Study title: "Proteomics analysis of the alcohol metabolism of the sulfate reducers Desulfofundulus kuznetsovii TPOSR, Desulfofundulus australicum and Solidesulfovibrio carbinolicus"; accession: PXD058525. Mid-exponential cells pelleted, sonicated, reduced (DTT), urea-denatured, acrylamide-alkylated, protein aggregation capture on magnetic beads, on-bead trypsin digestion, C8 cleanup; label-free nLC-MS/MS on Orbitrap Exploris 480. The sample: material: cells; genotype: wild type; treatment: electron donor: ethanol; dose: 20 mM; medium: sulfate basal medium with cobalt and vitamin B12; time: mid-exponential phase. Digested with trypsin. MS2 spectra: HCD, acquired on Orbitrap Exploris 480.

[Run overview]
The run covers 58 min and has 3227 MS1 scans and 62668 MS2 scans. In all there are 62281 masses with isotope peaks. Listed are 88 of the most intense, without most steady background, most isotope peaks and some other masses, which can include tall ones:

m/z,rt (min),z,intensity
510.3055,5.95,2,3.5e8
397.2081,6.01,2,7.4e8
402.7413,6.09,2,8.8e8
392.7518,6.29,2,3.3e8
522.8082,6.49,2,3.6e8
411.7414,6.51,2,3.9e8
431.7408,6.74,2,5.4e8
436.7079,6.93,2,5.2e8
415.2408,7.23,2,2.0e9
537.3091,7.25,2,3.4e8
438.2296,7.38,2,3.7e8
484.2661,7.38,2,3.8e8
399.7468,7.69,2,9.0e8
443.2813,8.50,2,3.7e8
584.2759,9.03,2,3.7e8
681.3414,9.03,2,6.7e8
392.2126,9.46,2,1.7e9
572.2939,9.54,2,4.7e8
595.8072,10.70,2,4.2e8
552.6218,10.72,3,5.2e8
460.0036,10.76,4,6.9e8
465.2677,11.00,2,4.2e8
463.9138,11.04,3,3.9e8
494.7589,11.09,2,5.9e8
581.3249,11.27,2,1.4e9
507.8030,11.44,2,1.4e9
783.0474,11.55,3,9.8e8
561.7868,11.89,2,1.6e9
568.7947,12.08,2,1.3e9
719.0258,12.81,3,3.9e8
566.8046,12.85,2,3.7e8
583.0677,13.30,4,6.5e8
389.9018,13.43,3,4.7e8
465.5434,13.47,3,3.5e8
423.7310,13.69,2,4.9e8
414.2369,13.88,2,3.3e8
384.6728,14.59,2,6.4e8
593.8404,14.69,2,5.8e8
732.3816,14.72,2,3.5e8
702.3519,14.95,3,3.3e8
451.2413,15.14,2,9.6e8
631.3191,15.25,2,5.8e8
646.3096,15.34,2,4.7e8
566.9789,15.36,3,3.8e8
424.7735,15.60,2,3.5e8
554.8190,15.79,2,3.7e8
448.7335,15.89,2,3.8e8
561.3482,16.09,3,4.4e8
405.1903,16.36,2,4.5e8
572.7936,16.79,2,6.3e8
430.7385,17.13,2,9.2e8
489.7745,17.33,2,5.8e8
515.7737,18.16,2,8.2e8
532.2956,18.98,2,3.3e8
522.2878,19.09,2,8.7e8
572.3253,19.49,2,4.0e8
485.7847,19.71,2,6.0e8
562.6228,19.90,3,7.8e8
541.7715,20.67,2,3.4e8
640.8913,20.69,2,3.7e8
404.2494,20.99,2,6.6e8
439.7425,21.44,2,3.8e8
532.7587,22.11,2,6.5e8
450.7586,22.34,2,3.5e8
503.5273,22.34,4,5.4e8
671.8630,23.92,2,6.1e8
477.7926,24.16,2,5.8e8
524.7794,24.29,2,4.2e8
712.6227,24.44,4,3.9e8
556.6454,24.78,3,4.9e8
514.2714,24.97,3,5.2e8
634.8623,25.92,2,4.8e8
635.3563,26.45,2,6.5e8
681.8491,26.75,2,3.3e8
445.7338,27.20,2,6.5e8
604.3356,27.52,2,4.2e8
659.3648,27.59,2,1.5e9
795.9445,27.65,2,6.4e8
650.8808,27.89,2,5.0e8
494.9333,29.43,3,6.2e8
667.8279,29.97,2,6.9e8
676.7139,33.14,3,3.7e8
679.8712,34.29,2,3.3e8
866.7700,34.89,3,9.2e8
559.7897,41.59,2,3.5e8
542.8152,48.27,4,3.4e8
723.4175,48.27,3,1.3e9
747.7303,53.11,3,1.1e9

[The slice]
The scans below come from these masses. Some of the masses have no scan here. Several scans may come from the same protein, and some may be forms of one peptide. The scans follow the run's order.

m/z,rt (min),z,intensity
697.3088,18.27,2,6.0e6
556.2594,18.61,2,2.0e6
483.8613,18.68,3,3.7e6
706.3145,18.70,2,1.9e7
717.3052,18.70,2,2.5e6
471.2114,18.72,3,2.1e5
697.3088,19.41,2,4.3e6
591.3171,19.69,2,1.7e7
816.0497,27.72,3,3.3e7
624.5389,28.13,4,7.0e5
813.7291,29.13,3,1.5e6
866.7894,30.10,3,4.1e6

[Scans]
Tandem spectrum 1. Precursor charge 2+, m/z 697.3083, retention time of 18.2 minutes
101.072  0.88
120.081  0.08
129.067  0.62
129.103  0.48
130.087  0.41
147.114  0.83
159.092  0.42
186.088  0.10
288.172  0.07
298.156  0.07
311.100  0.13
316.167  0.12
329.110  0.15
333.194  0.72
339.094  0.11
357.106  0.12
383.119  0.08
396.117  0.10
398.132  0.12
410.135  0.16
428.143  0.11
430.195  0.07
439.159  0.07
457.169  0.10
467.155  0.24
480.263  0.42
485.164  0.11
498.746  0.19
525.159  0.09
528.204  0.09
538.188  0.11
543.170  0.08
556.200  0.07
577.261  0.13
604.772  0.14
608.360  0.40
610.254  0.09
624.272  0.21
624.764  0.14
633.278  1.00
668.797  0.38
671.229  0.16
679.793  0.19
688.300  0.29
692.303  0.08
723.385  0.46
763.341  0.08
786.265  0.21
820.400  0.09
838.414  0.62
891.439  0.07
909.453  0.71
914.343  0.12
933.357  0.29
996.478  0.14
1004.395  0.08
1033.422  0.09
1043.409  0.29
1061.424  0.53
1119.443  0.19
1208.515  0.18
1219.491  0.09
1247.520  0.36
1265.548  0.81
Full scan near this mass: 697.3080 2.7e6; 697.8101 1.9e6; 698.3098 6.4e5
Matched peaks:
* 147.114 = y1
* 333.194 = y2
* 480.263 = y3
* 608.360 = y4
* 723.385 = y5
* 838.414 = y6
* 909.453 = y7
* 996.478 = y8
* 498.746 = y8(2+)
* 1208.515 = y10
* 604.772 = y10(2+)
* 1265.548 = y11
* 633.278 = y11(2+)
* 668.797 = y12(2+)
* 129.067 = b2
* 186.088 = b3
* 398.132 = b5
* 485.164 = b6
* 556.200 = b7
* 671.229 = b8
* 786.265 = b9
* 914.343 = b10
* 1061.424 = b11
* 129.103 = y1-18
* 130.087 = y1-17
* 316.167 = y2-17
* 820.400 = y6-18
* 891.439 = y7-18
* 624.272 = y11-18(2+)
* 624.764 = y11-17(2+)
* 467.155 = b6-18
* 538.188 = b7-18
* 1043.409 = b11-18
* 101.072 = a2
* 457.169 = a6
* 528.204 = a7
* 1033.422 = a11
* 688.300 = precursor-18(2+)
* 357.106 = int(GDD(-18.01)S)
* 430.195 = int(ADDK)
* 120.081 = imm(F)
* 159.092 = imm(W)
Match: GAGDD(-18.01)SADDKFWK
Estimated probability: 45%
Could also be: GAGD(-18.01)DSADDKFWK [40%]
Protein: sulfate adenylyltransferase (sat, A0A4P6HMC6, Solidesulfovibrio carbinolicus)

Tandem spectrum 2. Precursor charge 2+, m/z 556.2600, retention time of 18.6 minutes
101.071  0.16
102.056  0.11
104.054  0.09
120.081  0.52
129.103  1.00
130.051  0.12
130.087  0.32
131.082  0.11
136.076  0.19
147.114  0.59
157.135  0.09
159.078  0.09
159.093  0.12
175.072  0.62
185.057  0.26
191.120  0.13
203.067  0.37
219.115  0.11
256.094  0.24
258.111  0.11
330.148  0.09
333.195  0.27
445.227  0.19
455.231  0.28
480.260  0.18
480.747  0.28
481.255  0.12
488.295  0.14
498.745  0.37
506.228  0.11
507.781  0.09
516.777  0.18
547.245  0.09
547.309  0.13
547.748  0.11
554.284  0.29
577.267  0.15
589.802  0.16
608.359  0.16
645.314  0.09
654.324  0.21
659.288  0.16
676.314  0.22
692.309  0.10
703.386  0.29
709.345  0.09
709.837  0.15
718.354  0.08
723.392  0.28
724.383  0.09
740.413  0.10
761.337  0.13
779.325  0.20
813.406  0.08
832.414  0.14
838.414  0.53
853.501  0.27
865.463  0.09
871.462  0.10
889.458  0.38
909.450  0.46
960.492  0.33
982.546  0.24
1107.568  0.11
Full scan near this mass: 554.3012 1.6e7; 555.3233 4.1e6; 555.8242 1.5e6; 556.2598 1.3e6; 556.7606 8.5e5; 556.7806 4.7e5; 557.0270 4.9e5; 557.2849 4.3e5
Matched peaks:
* 147.114 = y1
* 333.195 = y2
* 480.260 = y3
* 608.359 = y4
* 723.392 = y5
* 838.414 = y6
* 909.450 = y7
* 455.231 = y7(2+)
* 498.745 = y8(2+)
* 203.067 = b2
* 779.325 = b7
* 129.103 = y1-18
* 130.087 = y1-17
* 185.057 = b2-18
* 256.094 = b3-18
* 175.072 = a2
* 547.748 = precursor-17(2+)
* 131.082 = int(SA-28)
* 159.078 = int(SA)
* 506.228 = int(DDKF)
* 120.081 = imm(F)
* 159.093 = imm(W)
Match: DSADDKFWK
Estimated probability: 99%
Could also be: n/a
Protein: sulfate adenylyltransferase (sat, A0A4P6HMC6, Solidesulfovibrio carbinolicus)

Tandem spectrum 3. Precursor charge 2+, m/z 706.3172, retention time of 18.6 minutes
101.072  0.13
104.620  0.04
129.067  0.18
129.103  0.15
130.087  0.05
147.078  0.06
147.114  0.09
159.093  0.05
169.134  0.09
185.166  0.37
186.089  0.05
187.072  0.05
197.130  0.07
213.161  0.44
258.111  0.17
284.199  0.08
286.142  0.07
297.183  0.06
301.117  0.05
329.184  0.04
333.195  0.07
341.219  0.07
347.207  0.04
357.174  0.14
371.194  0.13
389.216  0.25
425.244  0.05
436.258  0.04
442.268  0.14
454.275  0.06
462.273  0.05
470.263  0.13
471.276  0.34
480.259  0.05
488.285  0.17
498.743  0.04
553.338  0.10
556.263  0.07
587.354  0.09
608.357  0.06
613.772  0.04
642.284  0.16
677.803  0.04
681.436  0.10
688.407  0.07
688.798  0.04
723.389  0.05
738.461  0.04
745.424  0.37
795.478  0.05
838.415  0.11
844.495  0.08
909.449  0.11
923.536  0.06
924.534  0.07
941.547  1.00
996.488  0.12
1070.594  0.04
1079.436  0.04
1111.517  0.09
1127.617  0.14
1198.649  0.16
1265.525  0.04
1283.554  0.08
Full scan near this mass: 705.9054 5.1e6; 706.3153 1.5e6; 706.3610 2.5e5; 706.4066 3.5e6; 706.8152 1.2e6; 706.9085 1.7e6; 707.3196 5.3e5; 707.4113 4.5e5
Against scan 2, the neutral mass is about 300.11 Da heavier. Shared peaks include that scan's y1, y2, y3, y4, y5, y6, y7 and y8(2+). Moved by the same mass: scan 2's b7 to 1079.436 (b11 here).
Matched peaks:
* 147.114 = y1
* 333.195 = y2
* 480.259 = y3
* 608.357 = y4
* 723.389 = y5
* 838.415 = y6
* 909.449 = y7
* 996.488 = y8
* 498.743 = y8(2+)
* 1111.517 = y9
* 556.263 = y9(2+)
* 613.772 = y10(2+)
* 1283.554 = y11
* 642.284 = y11(2+)
* 677.803 = y12(2+)
* 129.067 = b2
* 186.089 = b3
* 301.117 = b4
* 1079.436 = b11
* 1265.525 = b12
* 129.103 = y1-18
* 130.087 = y1-17
* 101.072 = a2
* 159.093 = imm(W)
Match: GAGDDSADDKFWK
Estimated probability: 99%
Could also be: n/a
Protein: sulfate adenylyltransferase (sat, A0A4P6HMC6, Solidesulfovibrio carbinolicus)
Looks chimeric with: VLAGEPVGTVVKGGQ [z=2] - y1 147.078, b2 213.161, b3 284.199, b4 341.219, y4 389.216, b5 470.263, y5 488.285, y6 587.354, y7 688.407, y8 745.424, y9 844.495, y10 941.547, y11 1070.594, y12 1127.617, y13 1198.649

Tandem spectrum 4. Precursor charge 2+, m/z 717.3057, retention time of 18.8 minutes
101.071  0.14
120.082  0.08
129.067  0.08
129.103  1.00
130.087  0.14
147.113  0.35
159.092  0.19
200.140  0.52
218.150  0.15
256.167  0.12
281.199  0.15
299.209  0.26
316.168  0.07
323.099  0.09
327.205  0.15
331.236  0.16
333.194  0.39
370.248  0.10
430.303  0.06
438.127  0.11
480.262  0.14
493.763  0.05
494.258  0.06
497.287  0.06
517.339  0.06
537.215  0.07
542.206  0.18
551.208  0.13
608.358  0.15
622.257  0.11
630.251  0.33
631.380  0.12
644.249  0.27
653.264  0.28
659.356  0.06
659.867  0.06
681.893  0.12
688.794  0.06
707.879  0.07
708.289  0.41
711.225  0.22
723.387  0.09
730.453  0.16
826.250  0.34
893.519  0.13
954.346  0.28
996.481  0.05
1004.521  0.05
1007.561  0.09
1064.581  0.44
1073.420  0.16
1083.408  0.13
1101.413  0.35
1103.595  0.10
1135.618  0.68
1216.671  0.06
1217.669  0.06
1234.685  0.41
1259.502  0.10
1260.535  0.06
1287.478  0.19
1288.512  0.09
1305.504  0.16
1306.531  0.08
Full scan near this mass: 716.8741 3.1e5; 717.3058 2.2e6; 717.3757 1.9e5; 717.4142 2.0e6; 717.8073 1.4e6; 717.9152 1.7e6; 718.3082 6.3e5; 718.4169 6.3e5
Against scan 3, this peptide measures about 21.98 Da heavier. The peaks in common include scan 3's b2, y1, y2, y3, y4, y5 and y8. Shifted by that mass, divided by the ion's charge: scan 3's b4 to 323.099, b11 to 1101.413, b12 to 1287.478, y12(2+) to 688.794.
Matched peaks:
* 147.113 = y1
* 333.194 = y2
* 480.262 = y3
* 608.358 = y4
* 723.387 = y5
* 996.481 = y8
* 688.794 = y12(2+)
* 129.067 = b2
* 323.099 = b4
* 438.127 = b5
* 711.225 = b8
* 826.250 = b9
* 954.346 = b10
* 1101.413 = b11
* 551.208 = b11(2+)
* 1287.478 = b12
* 644.249 = b12(2+)
* 129.103 = y1-18
* 130.087 = y1-17
* 316.168 = y2-17
* 1288.512 = y11-17
* 1083.408 = b11-18
* 542.206 = b11-18(2+)
* 101.071 = a2
* 1073.420 = a11
* 1259.502 = a12
* 120.082 = imm(F)
* 159.092 = imm(W)
Match: GAGDDSADDKFWK and a sodium ion in place of a proton (+21.982 Da), position not fixed by the fragments
Estimated probability: 90%
Could also be: n/a
Protein: sulfate adenylyltransferase (sat, A0A4P6HMC6, Solidesulfovibrio carbinolicus)

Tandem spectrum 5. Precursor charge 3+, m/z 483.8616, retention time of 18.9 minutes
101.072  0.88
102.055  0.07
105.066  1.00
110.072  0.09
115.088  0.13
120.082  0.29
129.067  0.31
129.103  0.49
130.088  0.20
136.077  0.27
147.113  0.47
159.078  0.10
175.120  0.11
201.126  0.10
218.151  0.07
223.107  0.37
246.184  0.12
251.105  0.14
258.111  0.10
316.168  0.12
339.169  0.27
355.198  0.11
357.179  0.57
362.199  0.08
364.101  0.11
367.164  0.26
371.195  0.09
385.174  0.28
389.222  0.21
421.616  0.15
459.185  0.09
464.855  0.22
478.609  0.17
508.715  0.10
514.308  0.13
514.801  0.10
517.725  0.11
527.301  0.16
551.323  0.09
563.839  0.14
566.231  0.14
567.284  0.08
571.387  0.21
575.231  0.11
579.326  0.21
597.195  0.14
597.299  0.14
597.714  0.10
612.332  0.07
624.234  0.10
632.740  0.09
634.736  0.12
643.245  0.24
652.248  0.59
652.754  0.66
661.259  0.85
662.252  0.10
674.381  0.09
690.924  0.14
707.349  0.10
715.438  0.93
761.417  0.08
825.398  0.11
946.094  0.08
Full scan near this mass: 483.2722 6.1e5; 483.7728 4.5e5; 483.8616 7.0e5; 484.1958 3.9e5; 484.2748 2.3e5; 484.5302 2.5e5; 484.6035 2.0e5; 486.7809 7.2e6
Against scan 3, this peptide measures about 37.94 Da heavier. Recurring here: that scan's b2 and y1. Shifted by that mass, divided by the ion's charge: that scan's y8(2+) to 517.725, y9(2+) to 575.231, y10(2+) to 632.740, y11(2+) to 661.259.
Matched peaks:
* 147.113 = y1
* 362.199 = y5(2+)
* 517.725 = y8(2+)
* 575.231 = y9(2+)
* 632.740 = y10(2+)
* 661.259 = y11(2+)
* 464.855 = y12(3+)
* 129.067 = b2
* 129.103 = y1-18
* 130.088 = y1-17
* 316.168 = y2-17
* 508.715 = y8-18(2+)
* 566.231 = y9-18(2+)
* 624.234 = y10-17(2+)
* 652.248 = y11-18(2+)
* 652.754 = y11-17(2+)
* 101.072 = a2
* 120.082 = imm(F)
Match: GAGDDSADDKFWK plus a calcium ion in place of two protons (+37.947 Da), site not determined
Estimated probability: 90%
Could also be: n/a
Protein: sulfate adenylyltransferase (sat, A0A4P6HMC6, Solidesulfovibrio carbinolicus)

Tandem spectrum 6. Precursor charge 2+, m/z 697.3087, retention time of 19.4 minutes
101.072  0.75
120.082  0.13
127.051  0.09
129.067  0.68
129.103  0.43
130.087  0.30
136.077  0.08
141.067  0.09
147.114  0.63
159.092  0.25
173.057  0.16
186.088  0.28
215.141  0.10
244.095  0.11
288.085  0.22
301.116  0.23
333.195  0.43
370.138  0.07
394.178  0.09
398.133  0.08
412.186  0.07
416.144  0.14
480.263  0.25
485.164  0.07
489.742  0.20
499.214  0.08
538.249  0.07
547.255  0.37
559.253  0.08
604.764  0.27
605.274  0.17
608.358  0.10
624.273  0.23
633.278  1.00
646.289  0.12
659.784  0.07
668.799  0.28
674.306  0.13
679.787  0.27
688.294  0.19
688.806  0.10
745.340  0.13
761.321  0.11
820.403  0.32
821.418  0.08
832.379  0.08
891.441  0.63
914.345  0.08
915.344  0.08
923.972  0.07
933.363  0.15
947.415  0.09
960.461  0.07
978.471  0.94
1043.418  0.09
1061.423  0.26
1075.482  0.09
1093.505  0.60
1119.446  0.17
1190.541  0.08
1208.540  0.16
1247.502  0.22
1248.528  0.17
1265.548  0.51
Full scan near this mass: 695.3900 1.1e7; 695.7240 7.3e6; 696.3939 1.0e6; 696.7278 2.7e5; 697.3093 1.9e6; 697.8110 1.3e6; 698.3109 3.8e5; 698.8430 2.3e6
Matched peaks:
* 147.114 = y1
* 333.195 = y2
* 480.263 = y3
* 608.358 = y4
* 820.403 = y6
* 891.441 = y7
* 978.471 = y8
* 489.742 = y8(2+)
* 1093.505 = y9
* 547.255 = y9(2+)
* 604.764 = y10(2+)
* 1265.548 = y11
* 633.278 = y11(2+)
* 668.799 = y12(2+)
* 129.067 = b2
* 186.088 = b3
* 301.116 = b4
* 416.144 = b5
* 914.345 = b10
* 1061.423 = b11
* 1247.502 = b12
* 129.103 = y1-18
* 130.087 = y1-17
* 960.461 = y8-18
* 1075.482 = y9-18
* 538.249 = y9-18(2+)
* 1248.528 = y11-17
* 624.273 = y11-18(2+)
* 398.133 = b5-18
* 485.164 = b6-18
* 1043.418 = b11-18
* 101.072 = a2
* 173.057 = int(GD)
* 244.095 = int(AGD)
* 288.085 = int(GDD)
* 412.186 = int(AD(-18.01)DK)
* 120.082 = imm(F)
* 159.092 = imm(W)
* 915.344 = b10 M+1
Match: GAGDDSAD(-18.01)DKFWK
Estimated probability: 45%
Could also be: GAGDDSADD(-18.01)KFWK [45%]
Protein: sulfate adenylyltransferase (sat, A0A4P6HMC6, Solidesulfovibrio carbinolicus)

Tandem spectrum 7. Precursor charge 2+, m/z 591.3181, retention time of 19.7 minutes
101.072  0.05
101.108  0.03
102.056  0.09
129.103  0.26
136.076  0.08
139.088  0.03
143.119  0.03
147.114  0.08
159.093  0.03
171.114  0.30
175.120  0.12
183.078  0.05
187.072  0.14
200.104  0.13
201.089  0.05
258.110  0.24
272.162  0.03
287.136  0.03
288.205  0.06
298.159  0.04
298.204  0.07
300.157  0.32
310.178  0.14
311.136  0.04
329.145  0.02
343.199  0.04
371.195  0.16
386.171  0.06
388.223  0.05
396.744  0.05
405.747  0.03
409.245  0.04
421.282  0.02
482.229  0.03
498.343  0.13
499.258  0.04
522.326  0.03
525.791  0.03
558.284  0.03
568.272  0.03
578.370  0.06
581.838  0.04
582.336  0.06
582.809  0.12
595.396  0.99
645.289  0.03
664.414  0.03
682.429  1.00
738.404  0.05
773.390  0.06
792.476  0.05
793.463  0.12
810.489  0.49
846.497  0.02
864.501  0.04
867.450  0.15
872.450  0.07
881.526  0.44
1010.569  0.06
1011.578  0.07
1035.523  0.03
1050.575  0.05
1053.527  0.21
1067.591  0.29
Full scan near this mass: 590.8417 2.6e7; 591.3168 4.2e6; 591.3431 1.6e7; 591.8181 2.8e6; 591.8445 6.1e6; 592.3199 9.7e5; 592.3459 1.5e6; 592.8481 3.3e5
Matched peaks:
* 147.114 = y1
* 310.178 = y2
* 409.245 = y3
* 522.326 = y4
* 738.404 = y6
* 867.450 = y7
* 1053.527 = y8
* 773.390 = b6
* 872.450 = b7
* 1035.523 = b8
* 129.103 = y1-18
* 298.159 = b2-17
* 101.108 = a1
* 582.809 = precursor-17(2+)
* 102.056 = imm(E)
* 136.076 = imm(Y)
* 159.093 = imm(W)
Match: KWESELVYK
Estimated probability: 99%
Could also be: n/a
Protein: sulfate adenylyltransferase (sat, A0A4P6HMC6, Solidesulfovibrio carbinolicus)
Looks chimeric with: IGEAQSPPLIR [z=2] - b2 171.114, y1 175.120, y2 288.205, b3 300.157, b4 371.195, y4 498.343, y5 595.396, y6 682.429, y7 810.489, y8 881.526, y9 1010.569, y10 1067.591

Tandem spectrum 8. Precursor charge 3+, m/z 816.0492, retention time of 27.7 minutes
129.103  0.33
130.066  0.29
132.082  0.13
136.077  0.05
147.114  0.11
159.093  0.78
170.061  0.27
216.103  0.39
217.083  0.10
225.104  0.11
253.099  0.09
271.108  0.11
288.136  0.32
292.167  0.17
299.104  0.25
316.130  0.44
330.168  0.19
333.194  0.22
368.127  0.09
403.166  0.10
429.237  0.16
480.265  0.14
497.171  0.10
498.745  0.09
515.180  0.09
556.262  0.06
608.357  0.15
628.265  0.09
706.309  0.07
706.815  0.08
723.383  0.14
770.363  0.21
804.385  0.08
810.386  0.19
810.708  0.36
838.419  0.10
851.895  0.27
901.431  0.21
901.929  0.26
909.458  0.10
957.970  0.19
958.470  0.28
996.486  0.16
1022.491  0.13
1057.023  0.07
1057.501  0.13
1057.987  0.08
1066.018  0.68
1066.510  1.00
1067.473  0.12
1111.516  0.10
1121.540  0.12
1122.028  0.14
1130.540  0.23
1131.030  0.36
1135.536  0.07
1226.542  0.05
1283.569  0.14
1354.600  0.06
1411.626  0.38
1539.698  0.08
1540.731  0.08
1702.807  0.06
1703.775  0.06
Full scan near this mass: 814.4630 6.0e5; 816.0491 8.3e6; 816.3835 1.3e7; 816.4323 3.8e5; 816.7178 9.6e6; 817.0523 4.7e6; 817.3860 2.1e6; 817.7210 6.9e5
Against scan 3, this peptide measures about 1034.51 Da heavier. Recurring here: that scan's y5, y6, y7, y8, y8(2+), y9, y9(2+) and y11.
Matched peaks:
* 147.114 = y1
* 333.194 = y2
* 480.265 = y3
* 608.357 = y4
* 723.383 = y5
* 838.419 = y6
* 909.458 = y7
* 996.486 = y8
* 498.745 = y8(2+)
* 1111.516 = y9
* 556.262 = y9(2+)
* 1226.542 = y10
* 1283.569 = y11
* 1354.600 = y12
* 1411.626 = y13
* 706.309 = y13(2+)
* 1539.698 = y14
* 770.363 = y14(2+)
* 1702.807 = y15
* 851.895 = y15(2+)
* 901.431 = y16(2+)
* 957.970 = y17(2+)
* 1022.491 = y18(2+)
* 1066.018 = y19(2+)
* 1130.540 = y20(2+)
* 316.130 = b2
* 403.166 = b3
* 129.103 = y1-18
* 1057.023 = y19-18(2+)
* 1057.501 = y19-17(2+)
* 1121.540 = y20-18(2+)
* 1122.028 = y20-17(2+)
* 288.136 = a2
* 810.386 = precursor-17(3+)
* 217.083 = int(ES)
* 292.167 = int(YK)
* 330.168 = int(SEL)
* 429.237 = int(SELV)
* 136.077 = imm(Y)
* 159.093 = imm(W)
* 706.815 = y13(2+) M+1
* 901.929 = y16(2+) M+1
* 958.470 = y17(2+) M+1
Match: WESELVYKGAGDDSADDKFWK
Estimated probability: 99%
Could also be: n/a
Protein: sulfate adenylyltransferase (sat, A0A4P6HMC6, Solidesulfovibrio carbinolicus)

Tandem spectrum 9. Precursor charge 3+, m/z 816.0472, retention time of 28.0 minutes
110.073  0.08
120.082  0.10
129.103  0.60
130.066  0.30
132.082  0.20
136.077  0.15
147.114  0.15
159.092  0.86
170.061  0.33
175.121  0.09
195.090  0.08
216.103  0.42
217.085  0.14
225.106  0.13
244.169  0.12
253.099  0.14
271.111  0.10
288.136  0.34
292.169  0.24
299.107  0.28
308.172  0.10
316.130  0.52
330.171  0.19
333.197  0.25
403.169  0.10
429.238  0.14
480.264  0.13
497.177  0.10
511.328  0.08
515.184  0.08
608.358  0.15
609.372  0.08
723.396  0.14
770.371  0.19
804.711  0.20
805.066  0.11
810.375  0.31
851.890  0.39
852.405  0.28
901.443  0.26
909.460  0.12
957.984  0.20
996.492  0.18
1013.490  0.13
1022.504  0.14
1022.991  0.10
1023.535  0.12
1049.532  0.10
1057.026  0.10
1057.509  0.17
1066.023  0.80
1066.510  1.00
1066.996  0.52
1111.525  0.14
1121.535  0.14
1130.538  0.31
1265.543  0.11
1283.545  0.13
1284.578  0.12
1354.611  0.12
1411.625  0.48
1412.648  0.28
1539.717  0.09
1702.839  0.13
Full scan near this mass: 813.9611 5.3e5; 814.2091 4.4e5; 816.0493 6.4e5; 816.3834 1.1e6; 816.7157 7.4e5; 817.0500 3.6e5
Same precursor as scan 8 and at about the same time. The peaks in common include that scan's y14, y14(2+), y15(2+), y16(2+), y17(2+), y18(2+), y19(2+) and y20(2+).
Matched peaks:
* 147.114 = y1
* 333.197 = y2
* 480.264 = y3
* 608.358 = y4
* 723.396 = y5
* 909.460 = y7
* 996.492 = y8
* 1111.525 = y9
* 1283.545 = y11
* 1354.611 = y12
* 1411.625 = y13
* 1539.717 = y14
* 770.371 = y14(2+)
* 851.890 = y15(2+)
* 901.443 = y16(2+)
* 957.984 = y17(2+)
* 1022.504 = y18(2+)
* 1066.023 = y19(2+)
* 1130.538 = y20(2+)
* 316.130 = b2
* 403.169 = b3
* 129.103 = y1-18
* 1265.543 = y11-18
* 1013.490 = y18-18(2+)
* 1057.026 = y19-18(2+)
* 1057.509 = y19-17(2+)
* 1121.535 = y20-18(2+)
* 288.136 = a2
* 810.375 = precursor-17(3+)
* 217.085 = int(ES)
* 292.169 = int(YK)
* 330.171 = int(SEL)
* 429.238 = int(SELV)
* 120.082 = imm(F)
* 136.077 = imm(Y)
* 159.092 = imm(W)
Match: WESELVYKGAGDDSADDKFWK
Estimated probability: 99%
Could also be: n/a
Protein: sulfate adenylyltransferase (sat, A0A4P6HMC6, Solidesulfovibrio carbinolicus)

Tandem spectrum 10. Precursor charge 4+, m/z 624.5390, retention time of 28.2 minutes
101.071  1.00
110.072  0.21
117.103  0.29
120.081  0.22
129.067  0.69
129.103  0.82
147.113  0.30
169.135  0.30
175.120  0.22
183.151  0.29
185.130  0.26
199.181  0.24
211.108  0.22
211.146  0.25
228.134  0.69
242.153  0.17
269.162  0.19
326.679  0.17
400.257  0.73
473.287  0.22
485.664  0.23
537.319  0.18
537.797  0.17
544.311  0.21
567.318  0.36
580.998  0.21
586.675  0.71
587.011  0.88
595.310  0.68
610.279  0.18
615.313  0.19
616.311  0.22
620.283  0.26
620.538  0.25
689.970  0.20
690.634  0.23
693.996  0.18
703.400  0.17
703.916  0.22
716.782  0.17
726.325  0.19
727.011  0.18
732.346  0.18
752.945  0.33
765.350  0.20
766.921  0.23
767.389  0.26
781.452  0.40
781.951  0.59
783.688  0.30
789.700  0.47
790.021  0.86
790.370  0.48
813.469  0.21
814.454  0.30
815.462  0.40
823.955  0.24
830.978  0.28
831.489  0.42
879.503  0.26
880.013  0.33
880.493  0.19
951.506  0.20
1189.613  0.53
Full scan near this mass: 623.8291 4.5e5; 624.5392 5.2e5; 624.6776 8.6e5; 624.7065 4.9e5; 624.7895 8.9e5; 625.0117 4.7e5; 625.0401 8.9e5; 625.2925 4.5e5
Matched peaks: none made
Match: no reliable match

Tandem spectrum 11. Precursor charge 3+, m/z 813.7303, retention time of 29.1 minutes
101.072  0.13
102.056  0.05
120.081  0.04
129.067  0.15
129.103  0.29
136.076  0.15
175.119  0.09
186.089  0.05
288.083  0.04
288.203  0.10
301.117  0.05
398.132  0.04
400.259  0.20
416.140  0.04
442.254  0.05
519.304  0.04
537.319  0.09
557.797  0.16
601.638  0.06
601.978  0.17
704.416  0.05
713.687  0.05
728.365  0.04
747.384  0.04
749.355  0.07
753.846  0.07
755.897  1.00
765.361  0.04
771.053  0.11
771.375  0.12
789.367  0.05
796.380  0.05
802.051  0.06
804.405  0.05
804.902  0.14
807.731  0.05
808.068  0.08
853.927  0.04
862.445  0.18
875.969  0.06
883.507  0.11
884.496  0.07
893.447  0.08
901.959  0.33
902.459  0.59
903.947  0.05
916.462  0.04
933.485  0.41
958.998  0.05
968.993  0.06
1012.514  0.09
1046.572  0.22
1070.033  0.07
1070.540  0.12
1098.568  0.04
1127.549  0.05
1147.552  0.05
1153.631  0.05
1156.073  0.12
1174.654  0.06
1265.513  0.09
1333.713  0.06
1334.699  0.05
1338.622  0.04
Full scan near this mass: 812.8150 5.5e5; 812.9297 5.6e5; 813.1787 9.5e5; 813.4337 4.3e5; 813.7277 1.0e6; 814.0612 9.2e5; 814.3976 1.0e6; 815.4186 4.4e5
Matched peaks:
* 400.259 = y4
* 537.319 = y5
* 749.355 = y7
* 862.445 = y8
* 933.485 = y9
* 1046.572 = y10
* 1174.654 = y11
* 875.969 = y15(2+)
* 968.993 = y17(2+)
* 1012.514 = y18(2+)
* 1070.033 = y19(2+)
* 1127.549 = y20(2+)
* 1156.073 = y21(2+)
* 129.067 = b2
* 186.089 = b3
* 301.117 = b4
* 416.140 = b5
* 1265.513 = b12
* 753.846 = b14(2+)
* 789.367 = b15(2+)
* 129.103 = y1-18
* 916.462 = y9-17
* 1147.552 = y21-17(2+)
* 398.132 = b5-18
* 101.072 = a2
* 807.731 = precursor-18(3+)
* 288.083 = int(GDD)
* 120.081 = imm(F)
* 808.068 = precursor-18(3+) M+1
* 1070.540 = y19(2+) M+1
Match: GAGDDSADDKFWKIALDD(-18.01)HPGVK
Estimated probability: 45%
Could also be: GAGDDSADDKFWKIALD(-18.01)DHPGVK [40%]
Protein: sulfate adenylyltransferase (sat, A0A4P6HMC6, Solidesulfovibrio carbinolicus)

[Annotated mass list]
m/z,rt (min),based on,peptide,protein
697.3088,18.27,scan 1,GAGDD(-18.01)SADDKFWK (site uncertain),sat
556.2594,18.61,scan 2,DSADDKFWK,sat
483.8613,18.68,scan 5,"GAGDDSADDKFWK and a calcium ion in place of two protons (+37.947 Da), position not fixed by the fragments",sat
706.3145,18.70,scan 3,GAGDDSADDKFWK,sat
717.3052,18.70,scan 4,"GAGDDSADDKFWK and a sodium ion in place of a proton (+21.982 Da), position not fixed by the fragments",sat
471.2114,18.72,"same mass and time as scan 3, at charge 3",GAGDDSADDKFWK,sat
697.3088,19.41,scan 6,GAGDDSAD(-18.01)DKFWK (site uncertain),sat
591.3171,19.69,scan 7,KWESELVYK,sat
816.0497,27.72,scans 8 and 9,WESELVYKGAGDDSADDKFWK,sat
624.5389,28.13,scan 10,unknown,-
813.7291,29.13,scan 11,GAGDDSADDKFWKIALDD(-18.01)HPGVK (site uncertain),sat
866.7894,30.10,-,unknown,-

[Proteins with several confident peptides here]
- Scans 1, 2, 3, 4, 5, 6, 7, 8, 9 and 11: 5 peptides of sulfate adenylyltransferase (sat, A0A4P6HMC6, Solidesulfovibrio carbinolicus). These scans cover residues 129-160 of its 430 residues.